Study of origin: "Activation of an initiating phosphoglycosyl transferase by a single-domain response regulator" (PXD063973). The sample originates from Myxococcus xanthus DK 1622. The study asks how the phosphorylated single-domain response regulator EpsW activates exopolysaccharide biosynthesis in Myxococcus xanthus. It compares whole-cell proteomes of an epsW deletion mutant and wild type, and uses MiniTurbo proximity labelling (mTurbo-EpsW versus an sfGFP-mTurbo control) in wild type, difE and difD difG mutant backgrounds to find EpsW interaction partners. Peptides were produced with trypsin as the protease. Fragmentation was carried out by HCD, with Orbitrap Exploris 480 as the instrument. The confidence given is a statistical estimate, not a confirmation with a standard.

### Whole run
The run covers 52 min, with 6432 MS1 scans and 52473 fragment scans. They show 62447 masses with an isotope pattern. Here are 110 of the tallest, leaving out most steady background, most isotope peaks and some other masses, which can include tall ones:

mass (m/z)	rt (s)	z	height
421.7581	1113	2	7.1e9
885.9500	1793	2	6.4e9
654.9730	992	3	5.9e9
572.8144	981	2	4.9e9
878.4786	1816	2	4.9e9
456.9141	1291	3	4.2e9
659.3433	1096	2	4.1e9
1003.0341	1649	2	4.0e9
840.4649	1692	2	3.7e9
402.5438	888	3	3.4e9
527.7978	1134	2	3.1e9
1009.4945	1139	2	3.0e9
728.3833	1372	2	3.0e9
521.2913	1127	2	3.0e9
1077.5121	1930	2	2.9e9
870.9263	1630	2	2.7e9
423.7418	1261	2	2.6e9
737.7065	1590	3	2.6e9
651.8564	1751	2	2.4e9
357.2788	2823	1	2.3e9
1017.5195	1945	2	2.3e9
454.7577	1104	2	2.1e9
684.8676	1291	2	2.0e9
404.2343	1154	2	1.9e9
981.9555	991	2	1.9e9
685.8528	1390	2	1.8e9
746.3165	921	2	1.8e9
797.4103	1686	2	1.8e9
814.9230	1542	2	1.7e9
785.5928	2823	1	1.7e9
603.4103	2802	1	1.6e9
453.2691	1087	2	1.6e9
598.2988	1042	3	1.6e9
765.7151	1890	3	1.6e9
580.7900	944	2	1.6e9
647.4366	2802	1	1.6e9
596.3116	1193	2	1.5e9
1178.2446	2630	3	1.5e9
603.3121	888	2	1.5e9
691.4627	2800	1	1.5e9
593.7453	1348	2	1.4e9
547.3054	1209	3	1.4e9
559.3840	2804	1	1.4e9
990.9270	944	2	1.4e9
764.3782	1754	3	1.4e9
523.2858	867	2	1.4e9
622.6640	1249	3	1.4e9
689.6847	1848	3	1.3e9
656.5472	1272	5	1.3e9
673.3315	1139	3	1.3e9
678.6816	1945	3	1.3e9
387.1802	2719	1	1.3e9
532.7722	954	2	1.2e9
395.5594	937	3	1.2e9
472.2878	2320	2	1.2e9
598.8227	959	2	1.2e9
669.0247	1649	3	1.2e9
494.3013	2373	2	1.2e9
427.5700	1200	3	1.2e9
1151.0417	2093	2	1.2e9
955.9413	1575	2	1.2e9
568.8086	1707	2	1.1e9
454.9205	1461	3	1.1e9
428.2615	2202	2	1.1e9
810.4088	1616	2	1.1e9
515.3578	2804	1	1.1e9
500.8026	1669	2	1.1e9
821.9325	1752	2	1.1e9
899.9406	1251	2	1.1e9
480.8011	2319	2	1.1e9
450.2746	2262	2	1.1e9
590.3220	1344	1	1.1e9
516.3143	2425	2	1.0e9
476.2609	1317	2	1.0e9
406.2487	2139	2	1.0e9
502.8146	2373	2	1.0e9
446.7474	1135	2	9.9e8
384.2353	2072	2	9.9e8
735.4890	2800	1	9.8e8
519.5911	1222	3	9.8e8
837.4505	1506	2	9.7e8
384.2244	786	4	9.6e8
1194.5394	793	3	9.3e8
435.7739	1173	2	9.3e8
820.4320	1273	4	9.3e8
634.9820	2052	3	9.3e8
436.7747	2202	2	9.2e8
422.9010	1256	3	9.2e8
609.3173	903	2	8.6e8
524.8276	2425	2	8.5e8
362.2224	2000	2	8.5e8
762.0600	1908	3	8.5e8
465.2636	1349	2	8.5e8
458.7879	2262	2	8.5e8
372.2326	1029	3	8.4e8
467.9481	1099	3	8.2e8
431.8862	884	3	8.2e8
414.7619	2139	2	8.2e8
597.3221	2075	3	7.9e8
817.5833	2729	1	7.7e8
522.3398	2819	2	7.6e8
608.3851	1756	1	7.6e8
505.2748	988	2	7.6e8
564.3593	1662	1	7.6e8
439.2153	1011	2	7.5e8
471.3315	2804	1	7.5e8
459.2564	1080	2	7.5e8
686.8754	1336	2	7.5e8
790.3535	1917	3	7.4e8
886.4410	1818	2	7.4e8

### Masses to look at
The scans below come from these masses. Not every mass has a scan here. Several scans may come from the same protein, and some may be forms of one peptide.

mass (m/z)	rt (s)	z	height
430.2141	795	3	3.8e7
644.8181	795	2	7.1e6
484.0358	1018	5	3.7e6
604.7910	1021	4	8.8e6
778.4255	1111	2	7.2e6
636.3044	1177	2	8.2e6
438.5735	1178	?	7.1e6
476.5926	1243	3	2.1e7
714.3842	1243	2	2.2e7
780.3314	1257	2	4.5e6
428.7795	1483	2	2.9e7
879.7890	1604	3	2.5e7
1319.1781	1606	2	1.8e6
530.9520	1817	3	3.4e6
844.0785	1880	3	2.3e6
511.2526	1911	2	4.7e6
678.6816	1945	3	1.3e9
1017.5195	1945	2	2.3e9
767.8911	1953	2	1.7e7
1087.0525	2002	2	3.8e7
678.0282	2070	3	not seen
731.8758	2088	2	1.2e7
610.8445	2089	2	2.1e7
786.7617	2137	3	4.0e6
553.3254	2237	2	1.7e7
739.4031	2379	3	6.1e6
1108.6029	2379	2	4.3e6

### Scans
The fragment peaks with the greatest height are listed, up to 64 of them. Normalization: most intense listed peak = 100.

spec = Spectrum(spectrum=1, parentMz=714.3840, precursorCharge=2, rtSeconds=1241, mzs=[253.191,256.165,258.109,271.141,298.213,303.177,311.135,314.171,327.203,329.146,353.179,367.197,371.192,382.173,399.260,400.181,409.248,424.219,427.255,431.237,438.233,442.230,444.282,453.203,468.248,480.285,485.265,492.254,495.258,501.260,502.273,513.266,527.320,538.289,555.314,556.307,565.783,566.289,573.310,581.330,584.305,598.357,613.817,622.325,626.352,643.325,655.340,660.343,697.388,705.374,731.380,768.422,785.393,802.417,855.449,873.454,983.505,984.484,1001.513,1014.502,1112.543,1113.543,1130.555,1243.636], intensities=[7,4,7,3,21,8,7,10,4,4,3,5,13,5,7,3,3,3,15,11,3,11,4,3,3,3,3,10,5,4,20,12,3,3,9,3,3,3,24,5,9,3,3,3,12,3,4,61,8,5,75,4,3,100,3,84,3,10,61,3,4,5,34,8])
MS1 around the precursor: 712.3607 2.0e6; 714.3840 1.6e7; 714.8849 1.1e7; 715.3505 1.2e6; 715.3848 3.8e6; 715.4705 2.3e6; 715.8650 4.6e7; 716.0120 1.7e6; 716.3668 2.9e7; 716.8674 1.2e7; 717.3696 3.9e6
Assigned peaks:
m/z 303.177: y2
m/z 431.237: y3
m/z 502.273: y4
m/z 573.310: y5
m/z 660.343: y6
m/z 731.380: y7
m/z 802.417: y8
m/z 873.454: y9
m/z 1001.513: y10
m/z 501.260: y10++
m/z 1130.555: y11
m/z 565.783: y11++
m/z 1243.636: y12
m/z 622.325: y12++
m/z 298.213: b3
m/z 427.255: b4
m/z 555.314: b5
m/z 626.352: b6
m/z 697.388: b7
m/z 768.422: b8
m/z 785.393: y8-NH3
m/z 983.505: y10-H2O
m/z 984.484: y10-NH3
m/z 492.254: y10-H2O++
m/z 1112.543: y11-H2O
m/z 409.248: b4-H2O
m/z 538.289: b5-NH3
m/z 399.260: a4
m/z 527.320: a5
m/z 598.357: a6
m/z 705.374: p-H2O++
m/z 258.109: int. EQ
m/z 271.141: int. QAA
m/z 311.135: int. EQA-H2O
m/z 314.171: int. ALE
m/z 329.146: int. EQA
m/z 353.179: int. LEQ-H2O
m/z 371.192: int. LEQ
m/z 400.181: int. EQAA
m/z 442.230: int. ALEQ
m/z 566.289: y11++ M+1
m/z 1113.543: y11-H2O M+1
Likeliest peptide: LALEQAAASAAQQR
ID confidence: 0.99
From: Transcription factor zinc-finger domain-containing protein (MXAN_1461, Q1DCA5)

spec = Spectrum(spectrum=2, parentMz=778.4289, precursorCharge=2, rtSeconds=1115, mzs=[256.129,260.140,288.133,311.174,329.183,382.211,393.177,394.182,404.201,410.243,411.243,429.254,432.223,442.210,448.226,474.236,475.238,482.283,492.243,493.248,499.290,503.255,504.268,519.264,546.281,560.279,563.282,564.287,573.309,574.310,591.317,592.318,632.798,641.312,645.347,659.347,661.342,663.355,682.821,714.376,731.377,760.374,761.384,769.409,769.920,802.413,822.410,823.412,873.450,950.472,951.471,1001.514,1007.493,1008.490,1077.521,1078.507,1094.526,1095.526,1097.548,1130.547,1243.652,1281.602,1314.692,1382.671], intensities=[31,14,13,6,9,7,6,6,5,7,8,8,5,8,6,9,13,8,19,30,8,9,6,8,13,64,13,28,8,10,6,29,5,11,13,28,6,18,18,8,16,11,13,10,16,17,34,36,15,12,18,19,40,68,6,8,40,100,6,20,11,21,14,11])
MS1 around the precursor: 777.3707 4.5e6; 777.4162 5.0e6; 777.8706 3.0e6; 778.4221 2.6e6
Relative to scan 1, this peptide measures about 128.09 Da heavier. The peaks in common include that scan's y5, y7, y8, y9, y10, y11 and y12.
Assigned peaks:
m/z 573.309: y5
m/z 731.377: y7
m/z 802.413: y8
m/z 873.450: y9
m/z 1001.514: y10
m/z 1130.547: y11
m/z 1243.652: y12
m/z 1314.692: y13
m/z 714.376: y14++
m/z 769.920: p-NH3++
Likeliest peptide: KLALEQAAASAAQQR
ID confidence: 0.90
From: Transcription factor zinc-finger domain-containing protein (MXAN_1461, Q1DCA5)

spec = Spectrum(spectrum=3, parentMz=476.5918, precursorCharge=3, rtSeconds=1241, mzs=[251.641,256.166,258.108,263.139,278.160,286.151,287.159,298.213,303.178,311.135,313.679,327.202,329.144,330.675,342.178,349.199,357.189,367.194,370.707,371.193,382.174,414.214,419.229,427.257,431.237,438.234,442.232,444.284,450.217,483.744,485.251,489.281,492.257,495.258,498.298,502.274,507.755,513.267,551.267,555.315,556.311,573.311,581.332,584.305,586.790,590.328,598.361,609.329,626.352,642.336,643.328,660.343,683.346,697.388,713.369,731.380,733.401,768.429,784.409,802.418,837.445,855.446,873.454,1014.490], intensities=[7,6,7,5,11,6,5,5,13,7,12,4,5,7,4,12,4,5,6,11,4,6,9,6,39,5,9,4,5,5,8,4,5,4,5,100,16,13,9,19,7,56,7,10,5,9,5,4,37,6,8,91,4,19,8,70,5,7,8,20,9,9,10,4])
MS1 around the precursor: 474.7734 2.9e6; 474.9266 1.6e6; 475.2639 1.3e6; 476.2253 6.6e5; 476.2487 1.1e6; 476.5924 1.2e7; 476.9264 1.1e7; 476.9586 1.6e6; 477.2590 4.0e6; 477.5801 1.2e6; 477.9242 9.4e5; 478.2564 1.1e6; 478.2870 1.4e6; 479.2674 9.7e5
The same neutral mass as scan 1, at another charge and at about the same time. The peaks in common include that scan's y2, y3, y4, y5, y6, y7, y8 and y9.
Assigned peaks:
m/z 303.178: y2
m/z 431.237: y3
m/z 502.274: y4
m/z 251.641: y4++
m/z 573.311: y5
m/z 287.159: y5++
m/z 660.343: y6
m/z 330.675: y6++
m/z 731.380: y7
m/z 802.418: y8
m/z 873.454: y9
m/z 298.213: b3
m/z 427.257: b4
m/z 555.315: b5
m/z 626.352: b6
m/z 697.388: b7
m/z 768.429: b8
m/z 286.151: y2-NH3
m/z 414.214: y3-NH3
m/z 485.251: y4-NH3
m/z 642.336: y6-H2O
m/z 713.369: y7-H2O
m/z 357.189: y7-H2O++
m/z 784.409: y8-H2O
m/z 492.257: y10-H2O++
m/z 609.329: b6-NH3
m/z 837.445: b9-H2O
m/z 258.108: int. EQ
m/z 311.135: int. EQA-H2O
m/z 329.144: int. EQA
m/z 342.178: int. QAAA
m/z 371.193: int. LEQ
m/z 442.232: int. ALEQ
Likeliest peptide: LALEQAAASAAQQR
ID confidence: 0.99
From: Transcription factor zinc-finger domain-containing protein (MXAN_1461, Q1DCA5)

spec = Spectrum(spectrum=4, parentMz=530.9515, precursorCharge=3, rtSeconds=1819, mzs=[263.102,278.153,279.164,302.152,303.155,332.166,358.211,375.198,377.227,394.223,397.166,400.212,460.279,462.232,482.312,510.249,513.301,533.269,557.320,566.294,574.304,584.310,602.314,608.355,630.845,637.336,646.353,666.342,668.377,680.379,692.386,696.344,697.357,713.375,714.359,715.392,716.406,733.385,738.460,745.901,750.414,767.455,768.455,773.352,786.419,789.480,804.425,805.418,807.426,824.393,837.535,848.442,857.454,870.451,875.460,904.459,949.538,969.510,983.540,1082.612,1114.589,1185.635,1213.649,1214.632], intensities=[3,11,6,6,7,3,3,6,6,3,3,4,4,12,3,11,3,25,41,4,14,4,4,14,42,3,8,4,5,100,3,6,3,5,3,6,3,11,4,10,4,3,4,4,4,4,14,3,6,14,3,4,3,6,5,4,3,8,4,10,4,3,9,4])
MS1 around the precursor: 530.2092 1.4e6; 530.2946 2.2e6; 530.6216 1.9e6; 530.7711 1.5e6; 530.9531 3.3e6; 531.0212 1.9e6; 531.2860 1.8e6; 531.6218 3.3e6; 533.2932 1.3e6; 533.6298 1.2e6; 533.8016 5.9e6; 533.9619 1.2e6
Assigned peaks:
m/z 375.198: y3
m/z 462.232: y4
m/z 533.269: y5
m/z 646.353: y6
m/z 733.385: y7
m/z 804.425: y8
m/z 875.460: y9
m/z 602.314: b6
m/z 715.392: b7
m/z 786.419: y8-H2O
m/z 857.454: y9-H2O
m/z 584.310: b6-H2O
Likeliest peptide: TTTAINLAASLASAER at M+1
ID confidence: 0.90
From: Chromosome partitioning protein ParA (parA, Q1CVJ3)

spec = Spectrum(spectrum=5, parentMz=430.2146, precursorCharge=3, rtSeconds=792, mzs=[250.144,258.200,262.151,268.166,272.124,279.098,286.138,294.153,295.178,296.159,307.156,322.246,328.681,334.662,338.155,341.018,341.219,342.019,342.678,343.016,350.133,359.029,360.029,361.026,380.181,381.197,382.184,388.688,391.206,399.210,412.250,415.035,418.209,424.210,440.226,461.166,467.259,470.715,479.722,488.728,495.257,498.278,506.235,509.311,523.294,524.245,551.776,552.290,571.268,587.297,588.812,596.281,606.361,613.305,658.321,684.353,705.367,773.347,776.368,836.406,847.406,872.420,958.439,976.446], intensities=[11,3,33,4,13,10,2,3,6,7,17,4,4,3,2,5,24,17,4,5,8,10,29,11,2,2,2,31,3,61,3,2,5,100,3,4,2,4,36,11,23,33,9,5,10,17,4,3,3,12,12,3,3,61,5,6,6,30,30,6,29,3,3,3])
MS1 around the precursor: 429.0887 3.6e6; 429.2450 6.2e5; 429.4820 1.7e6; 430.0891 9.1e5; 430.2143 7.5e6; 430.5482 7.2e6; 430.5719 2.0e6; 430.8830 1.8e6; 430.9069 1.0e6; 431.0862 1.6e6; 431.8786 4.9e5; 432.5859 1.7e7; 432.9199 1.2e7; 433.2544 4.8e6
Assigned peaks:
m/z 262.151: y2
m/z 399.210: y3
m/z 498.278: y4
m/z 613.305: y5
m/z 307.156: y5++
m/z 776.368: y6
m/z 388.688: y6++
m/z 847.406: y7
m/z 424.210: y7++
m/z 976.446: y8
m/z 488.728: y8++
m/z 524.245: y9++
m/z 381.197: y3-H2O
m/z 382.184: y3-NH3
m/z 596.281: y5-NH3
m/z 958.439: y8-H2O
m/z 479.722: y8-H2O++
m/z 295.178: b3-H2O
m/z 296.159: b3-NH3
m/z 495.257: b5-H2O
m/z 658.321: b6-H2O
m/z 773.347: b7-H2O
m/z 872.420: b8-H2O
m/z 272.124: int. AEA
m/z 279.098: int. YD
m/z 350.133: int. AYD
Likeliest peptide: QLAEAYDVHSR
ID confidence: 0.99
From: Cytochrome c (MXAN_6078, Q1CZG0)
Likely interfering peptide: LMGREPPPAPPK (3+), giving y3 341.219, y5 509.311, b5 587.297, y6 606.361, b6 684.353

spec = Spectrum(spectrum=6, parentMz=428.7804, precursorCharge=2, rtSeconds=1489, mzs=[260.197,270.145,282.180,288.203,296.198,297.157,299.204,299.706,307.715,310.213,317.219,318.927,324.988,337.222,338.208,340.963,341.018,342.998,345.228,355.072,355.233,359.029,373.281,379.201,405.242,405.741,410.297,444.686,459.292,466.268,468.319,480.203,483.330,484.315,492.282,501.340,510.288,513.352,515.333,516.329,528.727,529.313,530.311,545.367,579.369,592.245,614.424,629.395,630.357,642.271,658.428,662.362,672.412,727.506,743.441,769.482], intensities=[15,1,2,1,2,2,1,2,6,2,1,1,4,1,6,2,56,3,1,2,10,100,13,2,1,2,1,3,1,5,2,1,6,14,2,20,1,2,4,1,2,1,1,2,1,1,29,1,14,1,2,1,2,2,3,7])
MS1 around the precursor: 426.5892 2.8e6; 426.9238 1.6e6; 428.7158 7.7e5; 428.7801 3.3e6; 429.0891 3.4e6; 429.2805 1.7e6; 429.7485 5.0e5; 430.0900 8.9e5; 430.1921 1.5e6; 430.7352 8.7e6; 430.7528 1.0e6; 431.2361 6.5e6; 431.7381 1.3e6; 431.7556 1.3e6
Assigned peaks:
m/z 260.197: y2
m/z 373.281: y3
m/z 501.340: y4
m/z 614.424: y5
m/z 307.715: y5++
m/z 727.506: y6
m/z 483.330: y4-H2O
m/z 484.315: y4-NH3
m/z 299.204: y5-NH3++
m/z 338.208: b3-H2O
m/z 466.268: b4-H2O
m/z 355.233: int. IIQ
m/z 468.319: int. IIQI
Likeliest peptide: EIIQIIK
ID confidence: 0.95
From: Flp pilus assembly protein CpaB (MXAN_4652, Q1D3F5)

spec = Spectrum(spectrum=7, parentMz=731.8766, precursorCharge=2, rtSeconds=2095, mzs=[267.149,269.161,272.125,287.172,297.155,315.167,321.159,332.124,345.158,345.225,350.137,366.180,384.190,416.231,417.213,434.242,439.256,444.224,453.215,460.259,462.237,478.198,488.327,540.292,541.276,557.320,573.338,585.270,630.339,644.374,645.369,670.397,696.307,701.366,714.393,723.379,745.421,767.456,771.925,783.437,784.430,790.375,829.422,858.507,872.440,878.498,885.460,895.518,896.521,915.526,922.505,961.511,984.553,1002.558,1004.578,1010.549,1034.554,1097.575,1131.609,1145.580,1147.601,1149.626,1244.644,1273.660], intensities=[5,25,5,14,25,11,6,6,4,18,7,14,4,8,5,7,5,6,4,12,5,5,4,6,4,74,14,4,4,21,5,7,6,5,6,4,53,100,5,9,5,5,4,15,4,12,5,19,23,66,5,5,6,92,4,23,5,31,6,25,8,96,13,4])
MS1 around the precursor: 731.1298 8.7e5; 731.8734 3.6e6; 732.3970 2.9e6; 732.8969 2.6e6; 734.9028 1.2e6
Assigned peaks:
m/z 557.320: y4
m/z 670.397: y5
m/z 767.456: y6
m/z 895.518: y7
m/z 1010.549: y8
m/z 1097.575: y9
m/z 1244.644: y10
m/z 366.180: b3
m/z 453.215: b4
m/z 696.307: b6
m/z 540.292: y4-NH3
m/z 878.498: y7-NH3
m/z 332.124: int. FSD-H2O
m/z 350.137: int. FSD
m/z 478.198: int. FSDQ
Likeliest peptide: AFFSDQPIPWVR
ID confidence: 0.99
From: Cytochrome c (MXAN_6078, Q1CZG0)
Likely interfering peptide: AGSVFSGLTALDLGR (2+), giving b4 315.167, y3 345.225, b5 462.237, y5 573.338, y6 644.374, y7 745.421, y8 858.507, y9 915.526, y10 1002.558, y11 1149.626

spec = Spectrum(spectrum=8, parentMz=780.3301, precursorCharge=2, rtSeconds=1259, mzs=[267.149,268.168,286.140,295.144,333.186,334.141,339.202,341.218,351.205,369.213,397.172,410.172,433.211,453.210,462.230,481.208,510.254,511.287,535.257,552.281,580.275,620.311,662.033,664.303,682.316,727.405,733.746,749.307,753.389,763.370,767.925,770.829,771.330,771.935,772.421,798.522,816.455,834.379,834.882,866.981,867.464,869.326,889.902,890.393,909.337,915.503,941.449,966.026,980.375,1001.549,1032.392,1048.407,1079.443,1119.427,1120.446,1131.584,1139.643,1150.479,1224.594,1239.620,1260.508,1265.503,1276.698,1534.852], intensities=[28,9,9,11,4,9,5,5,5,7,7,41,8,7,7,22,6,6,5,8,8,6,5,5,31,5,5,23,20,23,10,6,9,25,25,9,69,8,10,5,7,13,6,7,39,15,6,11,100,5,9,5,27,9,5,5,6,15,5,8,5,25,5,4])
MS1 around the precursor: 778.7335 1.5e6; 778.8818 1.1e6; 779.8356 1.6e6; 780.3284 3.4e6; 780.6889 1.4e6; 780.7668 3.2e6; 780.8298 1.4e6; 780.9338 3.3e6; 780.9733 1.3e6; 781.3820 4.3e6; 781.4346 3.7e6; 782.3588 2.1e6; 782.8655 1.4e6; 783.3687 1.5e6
Assigned peaks:
m/z 333.186: y3
m/z 462.230: y4
m/z 749.307: y7
m/z 909.337: y8
m/z 980.375: y9
m/z 1079.443: y10
m/z 1150.479: y11
m/z 1265.503: y12
m/z 295.144: b2
m/z 410.172: b3
m/z 481.208: b4
m/z 580.275: b5
m/z 267.149: a2
m/z 453.210: a4
m/z 552.281: a5
m/z 286.140: int. DAV
m/z 334.141: int. FDA
m/z 433.211: int. FDAV
Likeliest peptide: FFDAVAC(+57.02)GDDESAR
ID confidence: 0.90
From: Uncharacterized protein (MXAN_7129, Q1CWI1)

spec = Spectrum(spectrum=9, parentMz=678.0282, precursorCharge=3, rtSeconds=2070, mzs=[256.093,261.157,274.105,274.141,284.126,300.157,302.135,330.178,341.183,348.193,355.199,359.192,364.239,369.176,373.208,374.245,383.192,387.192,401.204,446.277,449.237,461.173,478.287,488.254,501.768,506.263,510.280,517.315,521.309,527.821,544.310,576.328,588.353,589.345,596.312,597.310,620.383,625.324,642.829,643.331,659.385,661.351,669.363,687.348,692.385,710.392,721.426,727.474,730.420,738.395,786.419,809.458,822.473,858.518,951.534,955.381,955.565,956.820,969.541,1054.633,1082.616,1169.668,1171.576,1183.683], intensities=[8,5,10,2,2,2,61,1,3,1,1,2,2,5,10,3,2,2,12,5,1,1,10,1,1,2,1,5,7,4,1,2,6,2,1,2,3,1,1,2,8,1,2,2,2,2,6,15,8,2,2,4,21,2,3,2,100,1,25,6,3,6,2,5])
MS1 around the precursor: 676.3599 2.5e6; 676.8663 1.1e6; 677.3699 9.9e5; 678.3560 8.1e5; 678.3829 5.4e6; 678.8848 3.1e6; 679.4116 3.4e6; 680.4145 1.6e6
Assigned peaks:
m/z 446.277: y4
m/z 517.315: y5
m/z 588.353: y6
m/z 659.385: y7
m/z 730.420: y8
m/z 687.348: b6
m/z 786.419: b7
m/z 1171.576: b12-H2O
Likeliest peptide: ILVDDMVSTGGTLAAAAGTLR
ID confidence: 0.90
From: ribose-phosphate diphosphokinase (MXAN_7156, Q1CWF4)

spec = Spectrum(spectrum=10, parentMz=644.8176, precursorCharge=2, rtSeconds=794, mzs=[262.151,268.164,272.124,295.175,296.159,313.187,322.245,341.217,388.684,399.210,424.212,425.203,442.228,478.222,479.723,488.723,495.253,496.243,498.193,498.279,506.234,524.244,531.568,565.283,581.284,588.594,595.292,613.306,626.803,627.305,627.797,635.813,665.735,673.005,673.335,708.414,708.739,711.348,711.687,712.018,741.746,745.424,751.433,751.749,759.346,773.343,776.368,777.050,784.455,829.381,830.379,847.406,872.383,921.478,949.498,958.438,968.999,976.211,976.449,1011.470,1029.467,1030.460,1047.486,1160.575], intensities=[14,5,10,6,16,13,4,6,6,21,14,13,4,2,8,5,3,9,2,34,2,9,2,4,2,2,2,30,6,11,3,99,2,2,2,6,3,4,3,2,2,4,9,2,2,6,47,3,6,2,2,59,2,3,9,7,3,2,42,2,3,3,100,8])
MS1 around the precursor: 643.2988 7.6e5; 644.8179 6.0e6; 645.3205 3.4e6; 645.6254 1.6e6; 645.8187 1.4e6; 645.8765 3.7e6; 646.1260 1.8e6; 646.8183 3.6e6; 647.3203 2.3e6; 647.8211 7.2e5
Same neutral mass as scan 5, in a different charge state and at about the same time. Shared peaks include scan 5's y4, y5, y6, y6++, y7, y8, y8++ and y9++.
Assigned peaks:
m/z 262.151: y2
m/z 399.210: y3
m/z 498.279: y4
m/z 613.306: y5
m/z 776.368: y6
m/z 388.684: y6++
m/z 847.406: y7
m/z 976.449: y8
m/z 488.723: y8++
m/z 1047.486: y9
m/z 524.244: y9++
m/z 1160.575: y10
m/z 313.187: b3
m/z 442.228: b4
m/z 595.292: y5-H2O
m/z 759.346: y6-NH3
m/z 830.379: y7-NH3
m/z 958.438: y8-H2O
m/z 479.723: y8-H2O++
m/z 1029.467: y9-H2O
m/z 1030.460: y9-NH3
m/z 295.175: b3-H2O
m/z 296.159: b3-NH3
m/z 425.203: b4-NH3
m/z 495.253: b5-H2O
m/z 496.243: b5-NH3
m/z 773.343: b7-H2O
m/z 635.813: p-H2O++
m/z 272.124: int. AEA
Likeliest peptide: QLAEAYDVHSR
ID confidence: 0.99
From: Cytochrome c (MXAN_6078, Q1CZG0)

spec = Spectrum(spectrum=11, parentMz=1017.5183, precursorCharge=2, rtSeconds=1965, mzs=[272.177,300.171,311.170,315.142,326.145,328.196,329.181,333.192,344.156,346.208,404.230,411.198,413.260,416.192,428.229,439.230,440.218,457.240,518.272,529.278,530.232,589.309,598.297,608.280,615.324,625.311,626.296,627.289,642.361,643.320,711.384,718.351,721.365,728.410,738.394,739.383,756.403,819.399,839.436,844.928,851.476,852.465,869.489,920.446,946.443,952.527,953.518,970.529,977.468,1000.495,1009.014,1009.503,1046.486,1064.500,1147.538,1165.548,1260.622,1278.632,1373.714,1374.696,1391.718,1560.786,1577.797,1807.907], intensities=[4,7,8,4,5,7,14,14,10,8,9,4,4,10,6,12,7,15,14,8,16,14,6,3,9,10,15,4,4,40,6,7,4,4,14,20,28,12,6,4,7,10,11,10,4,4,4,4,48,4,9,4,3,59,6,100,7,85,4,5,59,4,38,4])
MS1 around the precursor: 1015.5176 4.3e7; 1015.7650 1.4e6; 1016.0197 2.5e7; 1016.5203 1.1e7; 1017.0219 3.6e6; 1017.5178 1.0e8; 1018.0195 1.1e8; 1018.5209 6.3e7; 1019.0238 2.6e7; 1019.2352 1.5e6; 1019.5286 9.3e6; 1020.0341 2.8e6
Assigned peaks:
m/z 333.192: y2
m/z 404.230: y3
m/z 518.272: y4
m/z 589.309: y5
m/z 718.351: y6
m/z 819.399: y7
m/z 920.446: y8
m/z 977.468: y9
m/z 1064.500: y10
m/z 1165.548: y11
m/z 1278.632: y12
m/z 1391.718: y13
m/z 1577.797: y14
m/z 329.181: b3
m/z 457.240: b4
m/z 643.320: b5
m/z 756.403: b6
m/z 869.489: b7
m/z 970.529: b8
m/z 1046.486: y10-H2O
m/z 1147.538: y11-H2O
m/z 1260.622: y12-H2O
m/z 1373.714: y13-H2O
m/z 1374.696: y13-NH3
m/z 311.170: b3-H2O
m/z 439.230: b4-H2O
m/z 440.218: b4-NH3
m/z 625.311: b5-H2O
m/z 626.296: b5-NH3
m/z 738.394: b6-H2O
m/z 739.383: b6-NH3
m/z 851.476: b7-H2O
m/z 852.465: b7-NH3
m/z 952.527: b8-H2O
m/z 615.324: a5
m/z 728.410: a6
m/z 1009.014: p-NH3++
m/z 272.177: int. WL-CO
m/z 300.171: int. WL
m/z 315.142: int. QW
m/z 326.145: int. NTQ-H2O
m/z 344.156: int. NTQ
m/z 416.192: int. TQW
m/z 428.229: int. QWL
m/z 529.278: int. TQWL
m/z 530.232: int. NTQW
Likeliest peptide: INTQWLLTSGTTEANAWK
ID confidence: 0.99
From: Streptavidin (P22629, Streptomyces avidinii), a common contaminant

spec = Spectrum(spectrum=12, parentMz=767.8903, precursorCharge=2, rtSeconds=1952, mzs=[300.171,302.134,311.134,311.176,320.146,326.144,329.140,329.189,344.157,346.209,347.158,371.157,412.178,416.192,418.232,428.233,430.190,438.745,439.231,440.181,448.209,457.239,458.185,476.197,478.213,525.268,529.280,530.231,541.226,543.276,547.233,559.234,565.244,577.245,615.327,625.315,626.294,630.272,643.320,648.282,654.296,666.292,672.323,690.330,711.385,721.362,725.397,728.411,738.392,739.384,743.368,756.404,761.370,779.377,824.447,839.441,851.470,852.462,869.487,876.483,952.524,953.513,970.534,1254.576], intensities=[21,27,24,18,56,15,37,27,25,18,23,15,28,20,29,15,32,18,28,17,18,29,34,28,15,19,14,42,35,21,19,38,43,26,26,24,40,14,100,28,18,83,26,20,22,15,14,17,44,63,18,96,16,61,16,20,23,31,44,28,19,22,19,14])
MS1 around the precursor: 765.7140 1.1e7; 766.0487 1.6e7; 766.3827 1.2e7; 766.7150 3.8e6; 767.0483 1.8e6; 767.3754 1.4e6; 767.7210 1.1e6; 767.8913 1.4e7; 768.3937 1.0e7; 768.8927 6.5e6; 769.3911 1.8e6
Compared with scan 11, the neutral mass is about 499.26 Da lighter. Recurring here: that scan's b4, b5, b6, b7 and b8. Shifted by that mass: that scan's y7 to 320.146 (y3 here), y9 to 478.213 (y5 here), y10 to 565.244 (y6 here), y11 to 666.292 (y7 here), y12 to 779.377 (y8 here).
Assigned peaks:
m/z 320.146: y3
m/z 478.213: y5
m/z 565.244: y6
m/z 666.292: y7
m/z 779.377: y8
m/z 457.239: b4
m/z 643.320: b5
m/z 756.404: b6
m/z 869.487: b7
m/z 970.534: b8
m/z 302.134: y3-H2O
m/z 547.233: y6-H2O
m/z 648.282: y7-H2O
m/z 761.370: y8-H2O
m/z 439.231: b4-H2O
m/z 626.294: b5-NH3
m/z 738.392: b6-H2O
m/z 851.470: b7-H2O
m/z 852.462: b7-NH3
m/z 952.524: b8-H2O
m/z 953.513: b8-NH3
m/z 615.327: a5
m/z 728.411: a6
m/z 300.171: int. WL
m/z 326.144: int. NTQ-H2O
m/z 344.157: int. NTQ
m/z 347.158: int. TSGT
m/z 416.192: int. TQW
m/z 530.231: int. NTQW
Likeliest peptide: INTQWLLTSGTTEA
ID confidence: 0.99
From: Streptavidin (P22629, Streptomyces avidinii), a common contaminant

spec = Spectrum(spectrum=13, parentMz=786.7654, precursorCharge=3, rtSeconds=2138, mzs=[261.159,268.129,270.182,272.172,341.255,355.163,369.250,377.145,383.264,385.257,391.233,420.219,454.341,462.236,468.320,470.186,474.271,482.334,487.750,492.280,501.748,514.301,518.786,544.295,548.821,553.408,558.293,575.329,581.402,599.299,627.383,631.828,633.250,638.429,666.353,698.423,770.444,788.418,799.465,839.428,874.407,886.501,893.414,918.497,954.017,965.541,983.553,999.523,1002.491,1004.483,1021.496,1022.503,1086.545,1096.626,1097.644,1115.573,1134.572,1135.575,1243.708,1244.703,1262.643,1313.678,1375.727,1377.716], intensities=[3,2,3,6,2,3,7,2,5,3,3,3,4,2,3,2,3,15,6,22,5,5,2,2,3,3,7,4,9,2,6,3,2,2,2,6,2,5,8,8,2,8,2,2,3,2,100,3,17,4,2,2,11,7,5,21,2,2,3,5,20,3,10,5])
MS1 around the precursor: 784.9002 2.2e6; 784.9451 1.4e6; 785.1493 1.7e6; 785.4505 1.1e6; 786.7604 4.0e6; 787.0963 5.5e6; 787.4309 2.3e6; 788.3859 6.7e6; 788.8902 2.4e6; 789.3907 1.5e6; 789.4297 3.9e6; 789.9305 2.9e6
Assigned peaks:
m/z 272.172: y2
m/z 385.257: y3
m/z 514.301: y4
m/z 627.383: y5
m/z 698.423: y6
m/z 799.465: y7
m/z 886.501: y8
m/z 983.553: y9
m/z 492.280: y9++
m/z 1096.626: y10
m/z 548.821: y10++
m/z 1243.708: y11
m/z 839.428: b8
m/z 420.219: b8++
m/z 1002.491: b9
m/z 501.748: b9++
m/z 1115.573: b10
m/z 558.293: b10++
m/z 1262.643: b11
m/z 631.828: b11++
m/z 1375.727: b12
m/z 391.233: y7-H2O++
m/z 965.541: y9-H2O
m/z 261.159: int. LF
m/z 355.163: int. PQE
m/z 470.186: int. PQED
m/z 633.250: int. PQEDY
Likeliest peptide: AGLKPQEDYLFIPSTALELPR
ID confidence: 0.99
From: Uncharacterized protein (MXAN_7129, Q1CWI1)

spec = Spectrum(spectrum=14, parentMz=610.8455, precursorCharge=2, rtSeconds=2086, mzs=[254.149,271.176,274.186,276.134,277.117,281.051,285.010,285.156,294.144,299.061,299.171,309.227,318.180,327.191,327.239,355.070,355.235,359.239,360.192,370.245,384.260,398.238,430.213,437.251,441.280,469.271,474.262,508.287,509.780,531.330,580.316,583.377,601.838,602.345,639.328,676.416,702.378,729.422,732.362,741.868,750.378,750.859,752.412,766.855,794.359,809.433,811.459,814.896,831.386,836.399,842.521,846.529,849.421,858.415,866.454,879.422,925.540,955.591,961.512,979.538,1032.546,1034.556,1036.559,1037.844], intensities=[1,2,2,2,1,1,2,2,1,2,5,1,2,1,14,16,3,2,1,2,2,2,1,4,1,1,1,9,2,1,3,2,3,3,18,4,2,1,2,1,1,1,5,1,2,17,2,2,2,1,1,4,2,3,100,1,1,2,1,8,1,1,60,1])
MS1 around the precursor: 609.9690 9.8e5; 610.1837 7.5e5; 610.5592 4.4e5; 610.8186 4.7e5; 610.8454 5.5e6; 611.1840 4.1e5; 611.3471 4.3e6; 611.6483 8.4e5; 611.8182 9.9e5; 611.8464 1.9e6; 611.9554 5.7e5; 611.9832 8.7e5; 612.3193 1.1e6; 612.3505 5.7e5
Assigned peaks:
m/z 274.186: y2
m/z 437.251: y3
m/z 508.287: y4
m/z 639.328: y5
m/z 752.412: y6
m/z 809.433: y7
m/z 866.454: y8
m/z 979.538: y9
m/z 1036.559: y10
m/z 355.235: b4
m/z 469.271: b6
m/z 849.421: y8-NH3
m/z 327.239: a4
m/z 441.280: a6
m/z 601.838: p-H2O++
m/z 285.156: int. GIGG
m/z 602.345: p-H2O++ M+1
Likeliest peptide: AIGIGGLMAYVR
ID confidence: 0.99
From: Cytochrome c (MXAN_6078, Q1CZG0)

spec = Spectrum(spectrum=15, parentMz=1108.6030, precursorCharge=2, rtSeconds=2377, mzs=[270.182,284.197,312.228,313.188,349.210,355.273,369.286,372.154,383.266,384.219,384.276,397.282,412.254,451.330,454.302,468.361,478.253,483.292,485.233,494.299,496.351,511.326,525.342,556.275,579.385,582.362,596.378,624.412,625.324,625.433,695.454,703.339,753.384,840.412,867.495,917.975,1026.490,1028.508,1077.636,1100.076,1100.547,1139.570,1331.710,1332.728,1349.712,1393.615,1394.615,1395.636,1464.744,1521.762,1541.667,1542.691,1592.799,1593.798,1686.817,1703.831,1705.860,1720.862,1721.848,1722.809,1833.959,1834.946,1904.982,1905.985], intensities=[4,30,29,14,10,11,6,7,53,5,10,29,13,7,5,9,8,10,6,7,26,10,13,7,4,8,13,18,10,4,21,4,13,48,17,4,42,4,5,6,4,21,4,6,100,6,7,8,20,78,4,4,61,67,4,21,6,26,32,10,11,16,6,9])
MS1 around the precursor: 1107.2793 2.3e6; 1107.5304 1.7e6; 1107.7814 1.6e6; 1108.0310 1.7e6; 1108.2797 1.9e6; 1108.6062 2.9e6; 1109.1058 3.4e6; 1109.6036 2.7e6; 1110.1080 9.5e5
Assigned peaks:
m/z 349.210: y3
m/z 478.253: y4
m/z 625.324: y5
m/z 753.384: y6
m/z 840.412: y7
m/z 1026.490: y8
m/z 1139.570: y9
m/z 1349.712: y11
m/z 1464.744: y12
m/z 1521.762: y13
m/z 1592.799: y14
m/z 1720.862: y15
m/z 1833.959: y16
m/z 1904.982: y17
m/z 312.228: b3
m/z 383.266: b4
m/z 496.351: b5
m/z 624.412: b6
m/z 695.454: b7
m/z 867.495: b9
m/z 1077.636: b11
m/z 1331.710: y11-H2O
m/z 1703.831: y15-NH3
m/z 355.273: a4
m/z 284.197: int. LVA
m/z 313.188: int. ALQ
m/z 372.154: int. QAGD
m/z 397.282: int. LVAL
m/z 412.254: int. VALQ
m/z 1593.798: y14 M+1
m/z 1905.985: y17 M+1
Likeliest peptide: VLVALQAGDPLLWSQFETTK
ID confidence: 0.99
From: Flp pilus assembly protein CpaB (MXAN_4652, Q1D3F5)

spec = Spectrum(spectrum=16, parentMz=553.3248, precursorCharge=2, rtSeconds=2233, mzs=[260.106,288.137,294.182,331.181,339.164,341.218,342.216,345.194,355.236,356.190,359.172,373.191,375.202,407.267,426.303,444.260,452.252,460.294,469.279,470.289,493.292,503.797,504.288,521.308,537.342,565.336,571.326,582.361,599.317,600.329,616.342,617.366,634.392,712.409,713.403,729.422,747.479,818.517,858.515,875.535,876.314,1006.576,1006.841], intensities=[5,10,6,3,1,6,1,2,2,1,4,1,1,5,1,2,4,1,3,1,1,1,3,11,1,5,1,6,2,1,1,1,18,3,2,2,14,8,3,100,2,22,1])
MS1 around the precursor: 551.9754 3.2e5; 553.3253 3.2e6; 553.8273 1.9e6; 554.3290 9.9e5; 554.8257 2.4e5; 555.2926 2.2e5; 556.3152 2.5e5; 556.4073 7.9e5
Assigned peaks:
m/z 294.182: y2
m/z 407.267: y3
m/z 521.308: y4
m/z 634.392: y5
m/z 747.479: y6
m/z 818.517: y7
m/z 875.535: y8
m/z 1006.576: y9
m/z 503.797: y9++
m/z 288.137: b3
m/z 359.172: b4
m/z 504.288: y4-NH3
m/z 617.366: y5-NH3
m/z 858.515: y8-NH3
m/z 331.181: a4
m/z 260.106: int. MGA
m/z 341.218: int. ILN
m/z 355.236: int. GAIL
m/z 373.191: int. MGAI
m/z 375.202: int. NLF
Likeliest peptide: VMGAILNLFK
ID confidence: 0.99
From: Transcription factor zinc-finger domain-containing protein (MXAN_1461, Q1DCA5)

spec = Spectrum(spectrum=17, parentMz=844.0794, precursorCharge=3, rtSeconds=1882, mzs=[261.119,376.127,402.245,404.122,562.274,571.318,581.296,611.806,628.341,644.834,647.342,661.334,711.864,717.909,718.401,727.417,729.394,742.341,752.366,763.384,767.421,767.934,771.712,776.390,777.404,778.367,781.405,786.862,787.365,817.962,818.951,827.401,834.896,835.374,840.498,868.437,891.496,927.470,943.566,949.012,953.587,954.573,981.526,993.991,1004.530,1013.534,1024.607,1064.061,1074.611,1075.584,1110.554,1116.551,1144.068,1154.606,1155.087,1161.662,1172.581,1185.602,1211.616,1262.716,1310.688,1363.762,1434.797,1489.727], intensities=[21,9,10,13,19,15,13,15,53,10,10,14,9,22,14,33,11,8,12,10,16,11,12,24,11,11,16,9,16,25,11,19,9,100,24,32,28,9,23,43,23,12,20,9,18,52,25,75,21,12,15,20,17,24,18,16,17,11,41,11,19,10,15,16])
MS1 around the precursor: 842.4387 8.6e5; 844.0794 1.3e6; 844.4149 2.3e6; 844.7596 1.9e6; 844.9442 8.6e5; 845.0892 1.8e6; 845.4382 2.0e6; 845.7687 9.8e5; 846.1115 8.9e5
Assigned peaks:
m/z 571.318: y5
m/z 628.341: y6
m/z 727.417: y7
m/z 840.498: y8
m/z 953.587: y9
m/z 1024.607: y10
m/z 1161.662: y11
m/z 1262.716: y12
m/z 1363.762: y13
m/z 1434.797: y14
m/z 717.909: y14++
m/z 817.962: y16++
m/z 891.496: y17++
m/z 949.012: y18++
m/z 1013.534: y19++
m/z 1064.061: y20++
m/z 1144.068: y21++
m/z 1172.581: y22++
m/z 404.122: b4
m/z 1004.530: y19-H2O++
m/z 376.127: a4
Likeliest peptide: DAGC(+57.02)TEDFTVATTHALLVGPAVER
ID confidence: 0.99
From: ribose-phosphate diphosphokinase (MXAN_7156, Q1CWF4)
Likely interfering peptide: SHGIELDNKEVVTELSSLGYDVK (3+), giving y7 781.405, y8 868.437, y9 981.526, y11 1211.616, y12 1310.688

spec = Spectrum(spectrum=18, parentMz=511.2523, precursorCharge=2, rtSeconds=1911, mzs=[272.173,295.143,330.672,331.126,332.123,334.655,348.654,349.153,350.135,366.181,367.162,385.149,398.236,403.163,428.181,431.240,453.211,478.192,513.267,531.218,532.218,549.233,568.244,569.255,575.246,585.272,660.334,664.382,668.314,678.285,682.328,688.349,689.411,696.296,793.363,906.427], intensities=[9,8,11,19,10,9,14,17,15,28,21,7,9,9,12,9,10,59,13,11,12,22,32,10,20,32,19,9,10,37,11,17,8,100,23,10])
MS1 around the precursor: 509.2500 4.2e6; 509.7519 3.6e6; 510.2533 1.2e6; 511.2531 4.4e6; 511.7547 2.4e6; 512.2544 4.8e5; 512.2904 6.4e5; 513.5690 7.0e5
Relative to scan 7, the neutral mass is about 441.25 Da lighter. Shared peaks include that scan's b3, b4 and b6.
Assigned peaks:
m/z 366.181: b3
m/z 453.211: b4
m/z 568.244: b5
m/z 696.296: b6
m/z 793.363: b7
m/z 906.427: b8
m/z 678.285: b6-H2O
m/z 331.126: int. SDQ
m/z 332.123: int. FSD-H2O
m/z 350.135: int. FSD
m/z 478.192: int. FSDQ
Likeliest peptide: AFFSDQPIP
ID confidence: 0.98
From: Cytochrome c (MXAN_6078, Q1CZG0)

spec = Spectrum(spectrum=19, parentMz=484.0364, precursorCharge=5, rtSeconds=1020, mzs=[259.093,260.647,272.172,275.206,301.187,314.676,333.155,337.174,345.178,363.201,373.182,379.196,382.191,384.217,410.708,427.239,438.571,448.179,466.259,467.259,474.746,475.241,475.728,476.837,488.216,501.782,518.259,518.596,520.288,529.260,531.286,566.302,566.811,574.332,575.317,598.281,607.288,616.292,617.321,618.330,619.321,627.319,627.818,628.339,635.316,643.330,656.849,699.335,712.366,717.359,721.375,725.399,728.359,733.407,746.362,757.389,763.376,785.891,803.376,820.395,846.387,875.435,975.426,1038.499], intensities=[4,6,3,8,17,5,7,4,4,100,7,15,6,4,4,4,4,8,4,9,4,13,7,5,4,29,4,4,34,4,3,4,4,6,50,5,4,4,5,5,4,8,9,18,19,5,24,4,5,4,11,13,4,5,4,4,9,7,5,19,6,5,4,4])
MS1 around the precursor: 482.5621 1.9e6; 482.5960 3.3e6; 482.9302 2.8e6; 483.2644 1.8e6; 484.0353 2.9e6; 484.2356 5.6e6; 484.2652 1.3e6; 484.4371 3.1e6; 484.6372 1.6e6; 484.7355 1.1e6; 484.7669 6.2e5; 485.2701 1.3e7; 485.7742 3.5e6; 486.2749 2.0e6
Assigned peaks:
m/z 275.206: y2
m/z 466.259: y7++
m/z 501.782: y8++
m/z 575.317: y9++
m/z 656.849: y10++
m/z 721.375: y11++
m/z 785.891: y12++
m/z 345.178: b3
m/z 529.260: b5
m/z 616.292: b6
m/z 846.387: b8
m/z 975.426: b9
m/z 488.216: b9++
m/z 566.811: y9-NH3++
m/z 712.366: y11-H2O++
m/z 598.281: b6-H2O
m/z 699.335: b7-H2O
Likeliest peptide: TDKPSSTEEEYFAREEIEKK
ID confidence: 0.99
From: Transcription factor zinc-finger domain-containing protein (MXAN_1461, Q1DCA5)

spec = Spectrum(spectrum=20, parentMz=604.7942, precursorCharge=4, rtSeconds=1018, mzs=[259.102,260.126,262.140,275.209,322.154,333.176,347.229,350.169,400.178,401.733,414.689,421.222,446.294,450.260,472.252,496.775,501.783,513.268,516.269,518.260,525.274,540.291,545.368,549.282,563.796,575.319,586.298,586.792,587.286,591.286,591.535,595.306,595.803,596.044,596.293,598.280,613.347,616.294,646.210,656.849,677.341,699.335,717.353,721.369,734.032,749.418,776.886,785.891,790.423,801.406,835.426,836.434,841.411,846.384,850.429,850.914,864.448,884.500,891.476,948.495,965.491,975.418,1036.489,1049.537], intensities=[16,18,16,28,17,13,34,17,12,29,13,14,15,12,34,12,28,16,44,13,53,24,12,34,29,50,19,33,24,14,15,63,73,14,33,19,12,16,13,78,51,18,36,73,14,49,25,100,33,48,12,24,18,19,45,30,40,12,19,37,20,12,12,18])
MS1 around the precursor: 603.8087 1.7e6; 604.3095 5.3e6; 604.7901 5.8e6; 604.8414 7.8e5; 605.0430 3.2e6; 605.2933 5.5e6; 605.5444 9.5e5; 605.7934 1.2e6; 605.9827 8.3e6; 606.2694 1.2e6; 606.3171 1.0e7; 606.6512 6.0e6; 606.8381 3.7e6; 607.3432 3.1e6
Same neutral mass as scan 19, at another charge and at about the same time. Recurring here: scan 19's b8, b9, y2, y8++, y9++, y10++, y11++ and y12++.
Assigned peaks:
m/z 275.209: y2
m/z 501.783: y8++
m/z 575.319: y9++
m/z 656.849: y10++
m/z 721.369: y11++
m/z 785.891: y12++
m/z 1036.489: y17++
m/z 734.032: y18+++
m/z 616.294: b6
m/z 717.353: b7
m/z 846.384: b8
m/z 975.418: b9
m/z 776.886: y12-H2O++
m/z 841.411: y13-H2O++
m/z 598.280: b6-H2O
m/z 699.335: b7-H2O
m/z 350.169: b7-H2O++
m/z 414.689: b8-H2O++
Likeliest peptide: TDKPSSTEEEYFAREEIEKK
ID confidence: 0.99
From: Transcription factor zinc-finger domain-containing protein (MXAN_1461, Q1DCA5)
Likely interfering peptide: SATGTLQQVM(+15.99)R (2+), giving b3 260.126, y2 322.154, y3 421.222, y4 549.282, y5 677.341, y6 790.423, y7 891.476, y8 948.495, y9 1049.537

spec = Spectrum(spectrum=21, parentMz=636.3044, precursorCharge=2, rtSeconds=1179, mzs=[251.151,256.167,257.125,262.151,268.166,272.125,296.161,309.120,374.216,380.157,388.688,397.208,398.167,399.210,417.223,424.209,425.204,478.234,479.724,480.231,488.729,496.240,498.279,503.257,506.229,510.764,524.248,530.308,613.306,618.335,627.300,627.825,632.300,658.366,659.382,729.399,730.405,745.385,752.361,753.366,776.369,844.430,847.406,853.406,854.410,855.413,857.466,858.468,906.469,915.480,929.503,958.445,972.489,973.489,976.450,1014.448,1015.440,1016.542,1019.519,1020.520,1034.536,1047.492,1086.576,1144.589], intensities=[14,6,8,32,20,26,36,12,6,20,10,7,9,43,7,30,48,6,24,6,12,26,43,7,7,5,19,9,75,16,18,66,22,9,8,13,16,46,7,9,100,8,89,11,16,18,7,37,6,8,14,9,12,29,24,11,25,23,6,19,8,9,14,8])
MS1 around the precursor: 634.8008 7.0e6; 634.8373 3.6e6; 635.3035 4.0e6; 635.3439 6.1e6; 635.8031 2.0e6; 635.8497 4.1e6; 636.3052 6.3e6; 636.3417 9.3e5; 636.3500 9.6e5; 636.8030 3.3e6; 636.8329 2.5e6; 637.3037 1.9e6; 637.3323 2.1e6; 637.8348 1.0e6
Compared with scan 10, the neutral mass is about 17.03 Da lighter. The peaks in common include scan 10's y5, y6, y6++, y7, y8, y8++, y9 and y9++. Moved by the same mass: that scan's b3 to 296.161, b4 to 425.204.
Assigned peaks:
m/z 262.151: y2
m/z 399.210: y3
m/z 498.279: y4
m/z 613.306: y5
m/z 776.369: y6
m/z 388.688: y6++
m/z 847.406: y7
m/z 424.209: y7++
m/z 976.450: y8
m/z 488.729: y8++
m/z 1047.492: y9
m/z 524.248: y9++
m/z 296.161: b3
m/z 425.204: b4
m/z 496.240: b5
m/z 958.445: y8-H2O
m/z 479.724: y8-H2O++
m/z 478.234: b5-H2O
m/z 268.166: a3
m/z 397.208: a4
m/z 627.300: p-H2O++
m/z 272.125: int. AEA
Likeliest peptide: (-17.03)-QLAEAYDVHSR
ID confidence: 0.99
From: Cytochrome c (MXAN_6078, Q1CZG0)

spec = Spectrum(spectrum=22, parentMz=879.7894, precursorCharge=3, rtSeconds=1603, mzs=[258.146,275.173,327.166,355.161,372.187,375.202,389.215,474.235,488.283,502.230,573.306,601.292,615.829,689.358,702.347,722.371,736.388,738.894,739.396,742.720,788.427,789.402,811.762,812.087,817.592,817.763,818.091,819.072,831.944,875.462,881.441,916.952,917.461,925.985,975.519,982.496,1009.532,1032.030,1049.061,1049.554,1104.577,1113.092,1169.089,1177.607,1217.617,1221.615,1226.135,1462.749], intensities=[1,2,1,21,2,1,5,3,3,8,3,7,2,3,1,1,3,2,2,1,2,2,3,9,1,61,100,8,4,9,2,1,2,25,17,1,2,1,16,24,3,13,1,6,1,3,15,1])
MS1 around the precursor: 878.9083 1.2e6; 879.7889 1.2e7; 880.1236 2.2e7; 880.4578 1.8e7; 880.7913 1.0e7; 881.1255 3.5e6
Assigned peaks:
m/z 275.173: y2
m/z 389.215: y3
m/z 488.283: y4
m/z 1009.532: y9
m/z 1221.615: y11
m/z 689.358: y12++
m/z 738.894: y13++
m/z 788.427: y14++
m/z 831.944: y15++
m/z 875.462: y16++
m/z 925.985: y17++
m/z 975.519: y18++
m/z 1049.061: y19++
m/z 1113.092: y20++
m/z 1177.607: y21++
m/z 1226.135: y22++
m/z 258.146: y2-NH3
m/z 372.187: y3-NH3
m/z 917.461: y17-NH3++
m/z 1104.577: y20-NH3++
m/z 1169.089: y21-NH3++
m/z 1217.617: y22-NH3++
m/z 355.161: int. PEQ
m/z 375.202: int. QFV
m/z 502.230: int. PEQF
m/z 702.347: int. PEQFVT
m/z 739.396: y13++ M+1
m/z 1049.554: y19++ M+1
Likeliest peptide: SVPEQFVTSSVVRPDSASYIVNQK
ID confidence: 0.99
From: Flp pilus assembly protein CpaB (MXAN_4652, Q1D3F5)

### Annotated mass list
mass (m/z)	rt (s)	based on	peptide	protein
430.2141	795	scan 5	QLAEAYDVHSR	Cytochrome c (Q1CZG0)
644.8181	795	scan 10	QLAEAYDVHSR	Cytochrome c (Q1CZG0)
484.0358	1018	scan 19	TDKPSSTEEEYFAREEIEKK	Transcription factor zinc-finger domain-containing protein (Q1DCA5)
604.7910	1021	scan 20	TDKPSSTEEEYFAREEIEKK	Transcription factor zinc-finger domain-containing protein (Q1DCA5)
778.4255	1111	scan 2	KLALEQAAASAAQQR	Transcription factor zinc-finger domain-containing protein (Q1DCA5)
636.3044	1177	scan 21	(-17.03)-QLAEAYDVHSR	Cytochrome c (Q1CZG0)
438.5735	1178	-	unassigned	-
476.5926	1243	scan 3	LALEQAAASAAQQR	Transcription factor zinc-finger domain-containing protein (Q1DCA5)
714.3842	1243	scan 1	LALEQAAASAAQQR	Transcription factor zinc-finger domain-containing protein (Q1DCA5)
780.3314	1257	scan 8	FFDAVAC(+57.02)GDDESAR	Uncharacterized protein (Q1CWI1)
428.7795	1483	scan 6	EIIQIIK	Flp pilus assembly protein CpaB (Q1D3F5)
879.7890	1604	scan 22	SVPEQFVTSSVVRPDSASYIVNQK	Flp pilus assembly protein CpaB (Q1D3F5)
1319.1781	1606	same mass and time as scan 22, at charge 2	SVPEQFVTSSVVRPDSASYIVNQK	Flp pilus assembly protein CpaB (Q1D3F5)
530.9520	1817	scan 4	TTTAINLAASLASAER at M+1	parA
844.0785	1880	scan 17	DAGC(+57.02)TEDFTVATTHALLVGPAVER	ribose-phosphate diphosphokinase (Q1CWF4)
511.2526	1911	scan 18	AFFSDQPIP	Cytochrome c (Q1CZG0)
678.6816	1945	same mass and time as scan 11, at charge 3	INTQWLLTSGTTEANAWK	Streptavidin (P22629) of Streptomyces avidinii, a contaminant
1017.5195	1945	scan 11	INTQWLLTSGTTEANAWK	Streptavidin (P22629) of Streptomyces avidinii, a contaminant
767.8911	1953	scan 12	INTQWLLTSGTTEA	Streptavidin (P22629) of Streptomyces avidinii, a contaminant
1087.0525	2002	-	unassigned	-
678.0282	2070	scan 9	ILVDDMVSTGGTLAAAAGTLR	ribose-phosphate diphosphokinase (Q1CWF4)
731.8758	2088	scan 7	AFFSDQPIPWVR	Cytochrome c (Q1CZG0)
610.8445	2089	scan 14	AIGIGGLMAYVR	Cytochrome c (Q1CZG0)
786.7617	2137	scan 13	AGLKPQEDYLFIPSTALELPR	Uncharacterized protein (Q1CWI1)
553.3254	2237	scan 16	VMGAILNLFK	Transcription factor zinc-finger domain-containing protein (Q1DCA5)
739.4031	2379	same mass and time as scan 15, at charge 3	VLVALQAGDPLLWSQFETTK	Flp pilus assembly protein CpaB (Q1D3F5)
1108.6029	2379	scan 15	VLVALQAGDPLLWSQFETTK	Flp pilus assembly protein CpaB (Q1D3F5)

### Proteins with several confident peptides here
- Scans 1, 2, 3, 16, 19 and 20: 4 peptides of Transcription factor zinc-finger domain-containing protein (MXAN_1461, Q1DCA5). These scans cover residues 11-30, 32-46 and 105-114 of its 116 residues.
- Scans 5, 7, 10, 14, 18 and 21: 4 peptides of Cytochrome c (MXAN_6078, Q1CZG0). These scans cover residues 26-37, 108-119 and 202-212 of its 220 residues.
- Scans 6, 15 and 22: 3 peptides of Flp pilus assembly protein CpaB (MXAN_4652, Q1D3F5). These scans cover residues 64-107 and 253-259 of its 271 residues.
- Scans 8 and 13: 2 peptides of Uncharacterized protein (MXAN_7129, Q1CWI1). These scans cover residues 89-102 and 223-243 of its 256 residues.
- Scans 9 and 17: 2 peptides of ribose-phosphate diphosphokinase (MXAN_7156, Q1CWF4). These scans cover residues 217-261 of its 301 residues.
- Scans 11 and 12: 2 peptides of Streptavidin (P22629, Streptomyces avidinii), a common contaminant. These scans cover residues 128-145 of its 183 residues.